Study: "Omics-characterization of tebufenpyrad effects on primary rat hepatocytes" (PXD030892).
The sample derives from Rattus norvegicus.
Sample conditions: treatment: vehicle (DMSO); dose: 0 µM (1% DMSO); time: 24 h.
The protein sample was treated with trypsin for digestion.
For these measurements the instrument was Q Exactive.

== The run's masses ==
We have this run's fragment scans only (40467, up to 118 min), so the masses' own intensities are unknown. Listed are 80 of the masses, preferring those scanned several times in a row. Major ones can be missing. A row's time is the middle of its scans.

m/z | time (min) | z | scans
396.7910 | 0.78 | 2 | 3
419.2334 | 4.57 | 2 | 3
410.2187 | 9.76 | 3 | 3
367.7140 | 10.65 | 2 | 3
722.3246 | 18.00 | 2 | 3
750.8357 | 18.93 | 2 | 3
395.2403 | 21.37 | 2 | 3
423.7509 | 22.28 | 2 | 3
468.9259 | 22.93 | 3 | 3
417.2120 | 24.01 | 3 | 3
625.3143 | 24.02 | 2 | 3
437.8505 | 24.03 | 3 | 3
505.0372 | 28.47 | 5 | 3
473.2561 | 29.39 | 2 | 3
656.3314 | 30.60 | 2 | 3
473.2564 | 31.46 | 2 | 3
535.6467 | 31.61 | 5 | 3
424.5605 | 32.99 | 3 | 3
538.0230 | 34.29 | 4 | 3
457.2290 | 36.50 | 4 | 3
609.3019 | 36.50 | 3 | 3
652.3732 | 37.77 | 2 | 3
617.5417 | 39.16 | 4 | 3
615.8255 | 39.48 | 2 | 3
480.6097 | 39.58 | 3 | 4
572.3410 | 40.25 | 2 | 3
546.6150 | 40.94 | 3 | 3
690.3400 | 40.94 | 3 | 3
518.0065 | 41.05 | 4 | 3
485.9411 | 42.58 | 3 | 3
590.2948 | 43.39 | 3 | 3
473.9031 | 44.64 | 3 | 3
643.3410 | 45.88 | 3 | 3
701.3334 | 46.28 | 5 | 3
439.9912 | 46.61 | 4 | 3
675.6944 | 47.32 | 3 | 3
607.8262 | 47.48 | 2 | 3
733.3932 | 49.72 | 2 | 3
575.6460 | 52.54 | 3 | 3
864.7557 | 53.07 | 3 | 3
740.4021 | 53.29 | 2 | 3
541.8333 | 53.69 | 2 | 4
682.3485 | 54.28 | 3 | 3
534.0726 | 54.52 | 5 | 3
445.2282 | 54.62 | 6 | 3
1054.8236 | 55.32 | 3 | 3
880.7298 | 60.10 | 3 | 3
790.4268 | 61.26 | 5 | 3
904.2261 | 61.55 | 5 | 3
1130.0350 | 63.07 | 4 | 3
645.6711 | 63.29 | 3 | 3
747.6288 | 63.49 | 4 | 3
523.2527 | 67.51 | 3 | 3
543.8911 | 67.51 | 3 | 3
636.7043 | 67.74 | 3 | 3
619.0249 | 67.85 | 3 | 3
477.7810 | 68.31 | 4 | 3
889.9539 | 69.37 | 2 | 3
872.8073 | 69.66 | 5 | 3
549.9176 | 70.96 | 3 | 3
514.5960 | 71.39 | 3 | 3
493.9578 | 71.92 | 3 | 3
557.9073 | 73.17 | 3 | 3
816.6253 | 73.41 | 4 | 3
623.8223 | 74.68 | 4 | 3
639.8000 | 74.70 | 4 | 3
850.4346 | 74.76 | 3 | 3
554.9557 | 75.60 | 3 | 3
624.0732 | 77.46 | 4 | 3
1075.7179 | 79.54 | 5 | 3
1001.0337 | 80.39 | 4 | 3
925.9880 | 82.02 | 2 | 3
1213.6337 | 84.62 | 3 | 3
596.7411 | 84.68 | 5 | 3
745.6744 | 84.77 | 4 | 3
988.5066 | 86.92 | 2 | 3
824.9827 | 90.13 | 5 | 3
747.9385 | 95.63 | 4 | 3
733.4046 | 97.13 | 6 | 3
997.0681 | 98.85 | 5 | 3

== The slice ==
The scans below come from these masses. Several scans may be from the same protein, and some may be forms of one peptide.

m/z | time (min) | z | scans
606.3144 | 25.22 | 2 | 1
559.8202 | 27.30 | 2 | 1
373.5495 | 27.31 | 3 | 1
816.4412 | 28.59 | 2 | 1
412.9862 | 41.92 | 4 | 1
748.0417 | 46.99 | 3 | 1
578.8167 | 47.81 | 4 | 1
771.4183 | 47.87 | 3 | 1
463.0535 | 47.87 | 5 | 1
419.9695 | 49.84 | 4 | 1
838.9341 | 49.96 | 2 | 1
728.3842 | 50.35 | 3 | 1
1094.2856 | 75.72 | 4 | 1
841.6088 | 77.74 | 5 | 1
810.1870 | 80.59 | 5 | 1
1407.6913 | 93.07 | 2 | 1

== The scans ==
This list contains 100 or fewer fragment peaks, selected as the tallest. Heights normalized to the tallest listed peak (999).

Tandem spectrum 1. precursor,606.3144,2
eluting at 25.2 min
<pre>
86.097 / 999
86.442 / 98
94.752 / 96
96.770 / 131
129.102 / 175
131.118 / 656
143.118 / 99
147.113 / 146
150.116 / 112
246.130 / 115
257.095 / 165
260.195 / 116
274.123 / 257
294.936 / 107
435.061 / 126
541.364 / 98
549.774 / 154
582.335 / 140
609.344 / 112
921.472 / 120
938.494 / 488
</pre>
Suggested sequence: LC[+57.0215]ENIANHLK
Probability: 99%
Alternative assignments: none close
From: Catalase (Cat, P04762)
Explained peaks:
86.097,immonium L/I
129.102,y1-H2O
147.113,y1
246.130,a2
260.195,y2
274.123,b2
549.774,y9 2+
582.335,y5
921.472,y8-NH3
938.494,y8

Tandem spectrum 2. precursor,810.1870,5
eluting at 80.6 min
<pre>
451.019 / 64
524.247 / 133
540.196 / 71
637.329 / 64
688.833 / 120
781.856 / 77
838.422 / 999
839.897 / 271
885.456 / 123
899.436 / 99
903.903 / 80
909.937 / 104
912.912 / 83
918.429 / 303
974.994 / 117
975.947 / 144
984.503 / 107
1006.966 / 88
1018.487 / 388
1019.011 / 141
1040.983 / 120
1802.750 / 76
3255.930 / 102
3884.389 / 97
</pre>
Suggested sequence: NPQTHLKDPDMVWDFWSLC[+57.0215]PESLHQVTFLFSDR isolated at M+1
Probability: 90%
Alternative assignments: none close
From: Catalase (Cat, P04762)
Explained peaks:
524.247,y4
637.329,y5
688.833,b12 2+
838.422,y14 2+
885.456,y7
903.903,b15-H2O 2+
909.937,y15-NH3 2+
912.912,b15 2+
918.429,y15 2+
974.994,y16 2+
984.503,y8
1018.487,y17 2+
1040.983,b17-NH3 2+

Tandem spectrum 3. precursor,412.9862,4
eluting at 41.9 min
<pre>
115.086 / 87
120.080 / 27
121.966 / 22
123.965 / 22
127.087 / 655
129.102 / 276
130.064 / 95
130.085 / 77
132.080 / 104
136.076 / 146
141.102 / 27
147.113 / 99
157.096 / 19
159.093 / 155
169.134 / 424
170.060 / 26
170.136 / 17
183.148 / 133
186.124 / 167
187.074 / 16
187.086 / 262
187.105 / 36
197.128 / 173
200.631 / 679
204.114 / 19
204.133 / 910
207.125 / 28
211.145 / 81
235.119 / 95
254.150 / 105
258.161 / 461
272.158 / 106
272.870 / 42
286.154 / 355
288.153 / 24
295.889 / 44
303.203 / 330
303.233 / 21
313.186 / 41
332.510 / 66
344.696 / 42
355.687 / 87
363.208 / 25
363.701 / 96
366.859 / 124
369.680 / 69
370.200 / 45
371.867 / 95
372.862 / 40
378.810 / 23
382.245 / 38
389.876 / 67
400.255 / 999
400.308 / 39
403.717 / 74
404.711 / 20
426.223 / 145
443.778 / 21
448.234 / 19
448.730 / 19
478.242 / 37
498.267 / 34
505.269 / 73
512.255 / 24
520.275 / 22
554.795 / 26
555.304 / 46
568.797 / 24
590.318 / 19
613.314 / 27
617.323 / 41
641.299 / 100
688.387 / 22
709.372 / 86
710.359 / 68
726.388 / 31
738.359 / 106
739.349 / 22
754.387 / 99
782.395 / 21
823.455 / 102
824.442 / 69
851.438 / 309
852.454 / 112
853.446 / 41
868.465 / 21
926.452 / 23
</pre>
Suggested sequence: VWPHKDYPLIPVGK
Probability: 99%
Alternative assignments: none close
From: Catalase (Cat, P04762)
Explained peaks:
129.102,y1-H2O
130.085,y1-NH3
136.076,immonium Y
147.113,y1
157.096,VG internal
159.093,immonium W
169.134,PV-CO internal
170.136,PV-CO internal 13C
183.148,PL-CO internal
186.124,y2-H2O
187.105,y2-NH3
197.128,PV internal
200.631,y4 2+
204.133,y2
207.125,PH-CO internal
211.145,PL internal
235.119,PH internal
254.150,PVG internal
258.161,a2
286.154,b2
303.203,y3
382.245,y4-H2O
400.255,y4
443.778,y8 2+
478.242,PHKD internal
512.255,b8 2+
568.797,b9 2+
641.299,PHKDY internal
738.359,PHKDYP internal
926.452,b7

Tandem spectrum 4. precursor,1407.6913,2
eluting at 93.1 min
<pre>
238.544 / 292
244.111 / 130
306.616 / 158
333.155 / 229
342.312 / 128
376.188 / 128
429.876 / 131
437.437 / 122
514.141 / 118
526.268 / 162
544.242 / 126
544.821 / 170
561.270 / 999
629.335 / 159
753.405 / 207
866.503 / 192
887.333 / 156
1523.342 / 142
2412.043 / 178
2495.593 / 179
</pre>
Suggested sequence: DLFNAIASGNYPSWTFYIQVMTFK isolated at M+1
Probability: 60%
Alternative assignments: another sequence or form, 40%
From: Catalase (Cat, P04762), if the peptide is right
Explained peaks:
333.155,FNA internal
376.188,b3
526.268,y4
544.242,b5-NH3
561.270,b5
753.405,y6

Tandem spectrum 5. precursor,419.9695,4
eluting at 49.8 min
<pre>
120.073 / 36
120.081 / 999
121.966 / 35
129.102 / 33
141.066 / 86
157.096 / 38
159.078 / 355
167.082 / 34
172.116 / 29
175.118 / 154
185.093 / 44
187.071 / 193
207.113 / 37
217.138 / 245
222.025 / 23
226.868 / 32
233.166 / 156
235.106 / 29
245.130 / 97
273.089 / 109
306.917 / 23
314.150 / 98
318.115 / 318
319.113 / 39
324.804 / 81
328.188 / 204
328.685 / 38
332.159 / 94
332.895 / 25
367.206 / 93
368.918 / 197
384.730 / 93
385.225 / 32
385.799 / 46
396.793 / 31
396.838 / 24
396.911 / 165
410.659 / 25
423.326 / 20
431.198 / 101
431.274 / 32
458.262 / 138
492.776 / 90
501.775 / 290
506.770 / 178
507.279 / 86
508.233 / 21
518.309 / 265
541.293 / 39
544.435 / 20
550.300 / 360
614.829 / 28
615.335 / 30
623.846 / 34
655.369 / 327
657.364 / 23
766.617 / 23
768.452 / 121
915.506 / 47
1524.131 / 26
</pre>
Suggested sequence: DAMLFPSFIHSQKR
Probability: 99%
Alternative assignments: none close
From: Catalase (Cat, P04762)
Explained peaks:
120.081,immonium F
157.096,PS-CO internal
159.078,a2
167.082,PS-H2O internal
175.118,y1
185.093,PS internal
187.071,b2
245.130,FP internal
314.150,FPS-H2O internal
318.115,b3
328.188,y5 2+
332.159,FPS internal
367.206,y9 3+
384.730,y6 2+
431.198,b4
431.274,y3
458.262,y7 2+
492.776,y8-H2O 2+
501.775,y8 2+
518.309,y4
541.293,y9-H2O 2+
550.300,y9 2+
614.829,y10-H2O 2+
615.335,y10-NH3 2+
623.846,y10 2+
655.369,y5
768.452,y6
915.506,y7

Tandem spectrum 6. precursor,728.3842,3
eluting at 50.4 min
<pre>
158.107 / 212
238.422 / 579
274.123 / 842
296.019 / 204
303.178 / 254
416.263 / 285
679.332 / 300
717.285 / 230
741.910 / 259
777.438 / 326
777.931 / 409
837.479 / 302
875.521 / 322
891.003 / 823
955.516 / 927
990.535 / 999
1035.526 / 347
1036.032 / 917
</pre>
Suggested sequence: LC[+57.0215]ENIANHLKDAQLFIQR
Probability: 99%
Alternative assignments: none close
From: Catalase (Cat, P04762)
Explained peaks:
274.123,b2
303.178,y2
416.263,y3
741.910,y12 2+
777.438,y13 2+
875.521,y7
891.003,y15 2+
955.516,y16 2+
990.535,y8
1035.526,y17 2+

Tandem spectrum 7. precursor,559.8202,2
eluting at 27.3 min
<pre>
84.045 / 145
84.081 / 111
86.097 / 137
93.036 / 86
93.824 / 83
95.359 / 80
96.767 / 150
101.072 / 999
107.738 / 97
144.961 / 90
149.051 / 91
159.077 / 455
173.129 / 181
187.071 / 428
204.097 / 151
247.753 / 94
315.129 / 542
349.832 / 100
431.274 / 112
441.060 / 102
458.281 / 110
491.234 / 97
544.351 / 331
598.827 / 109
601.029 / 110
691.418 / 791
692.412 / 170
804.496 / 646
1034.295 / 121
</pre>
Suggested sequence: DAQLFIQRK
Probability: 99%
Alternative assignments: none close
From: Catalase (Cat, P04762)
Explained peaks:
84.045,immonium Q-NH3
84.081,immonium K-NH3
86.097,immonium L/I
101.072,immonium Q
159.077,a2
187.071,b2
315.129,b3
431.274,y3
458.281,y7-NH3 2+
544.351,y4
691.418,y5
804.496,y6

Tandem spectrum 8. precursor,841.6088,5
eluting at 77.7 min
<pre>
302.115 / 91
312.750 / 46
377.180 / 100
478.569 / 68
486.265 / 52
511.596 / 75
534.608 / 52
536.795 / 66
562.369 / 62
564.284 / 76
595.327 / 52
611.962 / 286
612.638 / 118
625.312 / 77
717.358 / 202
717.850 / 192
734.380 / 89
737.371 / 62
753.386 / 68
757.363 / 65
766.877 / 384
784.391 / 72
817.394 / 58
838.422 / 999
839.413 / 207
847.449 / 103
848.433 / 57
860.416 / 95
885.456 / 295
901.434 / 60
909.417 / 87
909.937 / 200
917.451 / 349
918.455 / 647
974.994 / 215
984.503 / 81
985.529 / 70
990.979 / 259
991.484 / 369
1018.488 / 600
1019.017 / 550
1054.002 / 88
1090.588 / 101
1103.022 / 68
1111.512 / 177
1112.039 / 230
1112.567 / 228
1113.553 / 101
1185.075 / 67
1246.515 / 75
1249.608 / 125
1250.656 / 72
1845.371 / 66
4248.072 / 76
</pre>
Suggested sequence: RNPQTHLKDPDMVWDFWSLC[+57.0215]PESLHQVTFLFSDR isolated at M+2
Probability: 99%
Alternative assignments: none close
From: Catalase (Cat, P04762)
Explained peaks:
302.115,WD internal
377.180,y3
478.569,b12 3+
511.596,b13 3+
536.795,b9-H2O 2+
611.962,b15 3+
612.638,y15 3+
625.312,y10 2+
717.358,b12 2+
734.380,b6
766.877,b13 2+
784.391,y6
838.422,y14 2+
847.449,b7
885.456,y7
909.937,y15-NH3 2+
917.451,b15 2+
918.455,y15 2+
974.994,y16 2+
984.503,y8
990.979,b16 2+
991.484,b16 2+ 13C
1018.488,y17 2+
1090.588,b9
1103.022,y18-NH3 2+
1112.567,y9
1185.075,y19 2+
1249.608,y10
1845.371,y30-NH3 2+

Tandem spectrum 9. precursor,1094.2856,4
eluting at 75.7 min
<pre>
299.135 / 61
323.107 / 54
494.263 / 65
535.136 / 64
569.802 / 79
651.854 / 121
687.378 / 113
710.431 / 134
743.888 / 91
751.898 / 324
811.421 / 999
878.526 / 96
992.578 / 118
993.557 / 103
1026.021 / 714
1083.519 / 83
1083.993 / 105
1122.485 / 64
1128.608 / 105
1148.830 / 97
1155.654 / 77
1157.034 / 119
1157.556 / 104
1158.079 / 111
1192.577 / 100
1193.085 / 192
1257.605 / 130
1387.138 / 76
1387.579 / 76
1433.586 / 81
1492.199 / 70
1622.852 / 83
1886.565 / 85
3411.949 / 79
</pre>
Suggested sequence: LVLNRNPANYFAEVEQMAFDPSNMPPGIEPSPDKMLQGR isolated at M+1
Probability: 85%
Alternative assignments: another sequence or form, 15%
From: Catalase (Cat, P04762)
Explained peaks:
299.135,PSN internal
494.263,PPGIE internal
569.802,b10-NH3 2+
651.854,b11 2+
687.378,b12 2+
710.431,b6
751.898,b13 2+
811.421,y15 2+
878.526,b8
992.578,b9
1026.021,y19 2+
1083.519,y20 2+
1157.034,y21 2+
1192.577,y22 2+
1193.085,y22 2+ 13C
1257.605,y11
1492.199,y27-NH3 2+

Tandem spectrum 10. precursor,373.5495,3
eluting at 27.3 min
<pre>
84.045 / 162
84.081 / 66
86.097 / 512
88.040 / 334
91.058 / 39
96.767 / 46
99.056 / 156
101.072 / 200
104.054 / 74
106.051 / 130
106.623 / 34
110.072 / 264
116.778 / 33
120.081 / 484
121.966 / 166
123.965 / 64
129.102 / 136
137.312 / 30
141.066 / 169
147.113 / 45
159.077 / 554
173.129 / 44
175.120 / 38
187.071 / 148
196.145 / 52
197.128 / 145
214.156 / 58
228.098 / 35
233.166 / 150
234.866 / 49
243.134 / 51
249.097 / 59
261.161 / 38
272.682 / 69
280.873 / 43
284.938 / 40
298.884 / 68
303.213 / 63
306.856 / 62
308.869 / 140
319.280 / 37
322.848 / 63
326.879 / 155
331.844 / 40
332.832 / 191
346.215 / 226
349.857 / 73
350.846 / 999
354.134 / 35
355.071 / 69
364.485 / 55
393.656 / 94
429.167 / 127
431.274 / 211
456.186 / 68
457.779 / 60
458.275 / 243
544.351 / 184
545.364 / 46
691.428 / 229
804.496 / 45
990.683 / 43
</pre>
The same neutral mass as scan 7, at another charge and at about the same time. Shared peaks include that scan's b2, y3, y4, y5 and y6.
Suggested sequence: DAQLFIQRK
Probability: 99%
Alternative assignments: none close
From: Catalase (Cat, P04762)
Explained peaks:
84.045,immonium Q-NH3
84.081,immonium K-NH3
86.097,immonium L/I
88.040,a1
101.072,immonium Q
120.081,immonium F
129.102,y1-H2O
147.113,y1
159.077,a2
187.071,b2
233.166,LF-CO internal
261.161,LF internal
272.682,y4 2+
303.213,y2
346.215,y5 2+
431.274,y3
458.275,y7-NH3 2+
544.351,y4
691.428,y5
804.496,y6

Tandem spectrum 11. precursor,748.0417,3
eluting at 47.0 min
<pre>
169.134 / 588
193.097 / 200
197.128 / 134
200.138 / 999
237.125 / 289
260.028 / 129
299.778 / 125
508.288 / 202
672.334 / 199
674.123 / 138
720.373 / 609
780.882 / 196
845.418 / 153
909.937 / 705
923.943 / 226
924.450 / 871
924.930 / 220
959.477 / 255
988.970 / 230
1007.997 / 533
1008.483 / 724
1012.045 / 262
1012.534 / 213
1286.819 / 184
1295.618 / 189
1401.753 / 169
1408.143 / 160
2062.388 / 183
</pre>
Suggested sequence: NLPVEEAGRLAQEDPDYGLR
Probability: 90%
Alternative assignments: none close
From: Catalase (Cat, P04762)
Explained peaks:
169.134,PV-CO internal
197.128,PV internal
200.138,a2
508.288,y4
672.334,y18 3+
720.373,y6
780.882,y14 2+
845.418,y15 2+
909.937,y16 2+
959.477,y17 2+
1007.997,y18 2+

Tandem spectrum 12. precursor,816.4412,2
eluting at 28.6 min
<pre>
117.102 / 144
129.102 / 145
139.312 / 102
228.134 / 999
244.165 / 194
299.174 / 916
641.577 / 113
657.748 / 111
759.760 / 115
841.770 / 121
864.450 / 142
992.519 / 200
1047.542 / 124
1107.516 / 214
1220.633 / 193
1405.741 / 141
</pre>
Suggested sequence: VQALLDQYNSQKPK
Probability: 90%
Alternative assignments: none close
From: Catalase (Cat, P04762)
Explained peaks:
129.102,y1-H2O
228.134,b2
244.165,y2
299.174,b3
864.450,y7
992.519,y8
1220.633,y10

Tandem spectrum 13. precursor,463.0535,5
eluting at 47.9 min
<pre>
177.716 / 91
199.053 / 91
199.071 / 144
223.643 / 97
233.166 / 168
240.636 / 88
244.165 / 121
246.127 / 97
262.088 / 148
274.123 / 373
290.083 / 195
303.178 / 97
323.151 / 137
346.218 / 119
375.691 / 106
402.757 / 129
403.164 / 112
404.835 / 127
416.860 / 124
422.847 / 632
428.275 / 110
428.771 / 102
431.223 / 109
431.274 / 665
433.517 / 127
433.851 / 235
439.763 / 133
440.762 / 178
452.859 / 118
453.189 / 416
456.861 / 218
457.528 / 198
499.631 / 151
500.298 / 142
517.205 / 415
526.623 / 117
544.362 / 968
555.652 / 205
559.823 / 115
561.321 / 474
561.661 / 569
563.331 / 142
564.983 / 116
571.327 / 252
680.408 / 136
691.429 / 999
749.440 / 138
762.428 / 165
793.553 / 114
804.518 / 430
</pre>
Relative to scan 6, the neutral mass is about 128.10 Da heavier. The peaks in common include that scan's b2. Moved by the same mass: scan 6's y2 to 431.274 (y3 here), y3 to 544.362 (y4 here).
Suggested sequence: LC[+57.0215]ENIANHLKDAQLFIQRK
Probability: 99%
Alternative assignments: none close
From: Catalase (Cat, P04762)
Explained peaks:
246.127,a2
262.088,C[+57.0215]E-CO internal
274.123,b2
290.083,C[+57.0215]E internal
346.218,y5 2+
402.757,y6 2+
403.164,b3
431.274,y3
499.631,y12 3+
517.205,b4
544.362,y4
559.823,y9 2+
561.321,y14 3+
680.408,y11 2+
691.429,y5
804.518,y6

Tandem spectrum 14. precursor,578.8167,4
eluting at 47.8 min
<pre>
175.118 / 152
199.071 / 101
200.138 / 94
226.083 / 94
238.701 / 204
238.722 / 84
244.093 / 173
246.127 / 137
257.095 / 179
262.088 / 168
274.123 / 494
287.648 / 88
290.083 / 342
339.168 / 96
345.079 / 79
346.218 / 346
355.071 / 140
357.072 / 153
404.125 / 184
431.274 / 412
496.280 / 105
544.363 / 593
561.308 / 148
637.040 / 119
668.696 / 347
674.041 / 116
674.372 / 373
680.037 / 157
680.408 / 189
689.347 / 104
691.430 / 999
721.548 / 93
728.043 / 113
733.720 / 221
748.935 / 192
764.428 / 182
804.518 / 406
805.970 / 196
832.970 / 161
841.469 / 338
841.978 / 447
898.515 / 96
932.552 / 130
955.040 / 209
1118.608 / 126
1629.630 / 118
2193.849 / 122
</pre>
Suggested sequence: LC[+57.0215]ENIANHLKDAQLFIQRK isolated at M+1
Probability: 95%
Alternative assignments: none close
From: Catalase (Cat, P04762)
Explained peaks:
226.083,EN-H2O internal
244.093,EN internal
246.127,a2
262.088,C[+57.0215]E-CO internal
274.123,b2
290.083,C[+57.0215]E internal
346.218,y5 2+
404.125,C[+57.0215]EN internal
431.274,y3
544.363,y4
637.040,y16 3+
680.037,y17 3+
680.408,y11 2+
691.430,y5
748.935,y12 2+
804.518,y6
805.970,y13 2+
832.970,y14-NH3 2+
841.469,y14 2+
932.552,y7
955.040,y16 2+

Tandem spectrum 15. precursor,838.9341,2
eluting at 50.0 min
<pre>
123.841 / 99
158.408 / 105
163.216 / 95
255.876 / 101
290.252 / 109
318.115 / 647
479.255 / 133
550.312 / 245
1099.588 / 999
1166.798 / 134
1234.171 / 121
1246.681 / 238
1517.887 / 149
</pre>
Suggested sequence: DAMLFPSFIHSQKR
Probability: 60%
Alternative assignments: another sequence or form, 40%
From: Catalase (Cat, P04762), if the peptide is right
Explained peaks:
318.115,b3
550.312,y9 2+
1099.588,y9
1246.681,y10

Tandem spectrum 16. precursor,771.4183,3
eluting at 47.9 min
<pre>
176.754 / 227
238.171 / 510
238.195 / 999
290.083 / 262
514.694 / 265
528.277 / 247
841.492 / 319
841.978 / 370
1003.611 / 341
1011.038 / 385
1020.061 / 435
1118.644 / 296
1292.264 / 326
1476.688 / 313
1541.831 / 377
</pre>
Suggested sequence: LC[+57.0215]ENIANHLKDAQLFIQRK isolated at M+1
Probability: 45%
Alternative assignments: LC[+57.0215]ENIAN[+0.9840]HLKDAQLFIQRK, 10%; another sequence or form, 45%
The 1 Da shift has two readings: isotope or deamidation.
From: Catalase (Cat, P04762), if the peptide is right
Explained peaks (top candidate):
841.492,y14 2+
1003.611,y8
1011.038,y17-NH3 2+
1118.644,y9

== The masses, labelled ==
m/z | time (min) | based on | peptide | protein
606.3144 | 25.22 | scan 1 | LC[+57.0215]ENIANHLK | Cat
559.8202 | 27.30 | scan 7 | DAQLFIQRK | Cat
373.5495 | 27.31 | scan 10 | DAQLFIQRK | Cat
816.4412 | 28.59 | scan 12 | VQALLDQYNSQKPK | Cat
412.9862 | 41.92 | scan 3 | VWPHKDYPLIPVGK | Cat
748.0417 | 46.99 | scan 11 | NLPVEEAGRLAQEDPDYGLR | Cat
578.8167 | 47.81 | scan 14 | LC[+57.0215]ENIANHLKDAQLFIQRK isolated at M+1 | Cat
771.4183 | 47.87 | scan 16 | LC[+57.0215]ENIANHLKDAQLFIQRK isolated at M+1 (only a guess) | Cat, if the peptide is right
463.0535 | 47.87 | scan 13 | LC[+57.0215]ENIANHLKDAQLFIQRK | Cat
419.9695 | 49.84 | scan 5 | DAMLFPSFIHSQKR | Cat
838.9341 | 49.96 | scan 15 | DAMLFPSFIHSQKR (uncertain) | Cat, if the peptide is right
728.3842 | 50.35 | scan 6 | LC[+57.0215]ENIANHLKDAQLFIQR | Cat
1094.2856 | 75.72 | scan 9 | LVLNRNPANYFAEVEQMAFDPSNMPPGIEPSPDKMLQGR isolated at M+1 | Cat
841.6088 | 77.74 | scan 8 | RNPQTHLKDPDMVWDFWSLC[+57.0215]PESLHQVTFLFSDR isolated at M+2 | Cat
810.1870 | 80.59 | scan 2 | NPQTHLKDPDMVWDFWSLC[+57.0215]PESLHQVTFLFSDR isolated at M+1 | Cat
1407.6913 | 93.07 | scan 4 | DLFNAIASGNYPSWTFYIQVMTFK isolated at M+1 (uncertain) | Cat, if the peptide is right

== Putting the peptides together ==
- Scans 1, 2, 3, 5, 6, 7, 8, 9, 10, 11, 12, 13 and 14: 11 peptides of Catalase (Cat, P04762). These scans cover residues 157-203, 244-263, 302-354, 459-477 and 493-506 of its 527 residues. Scans 4, 15 and 16 may belong here too.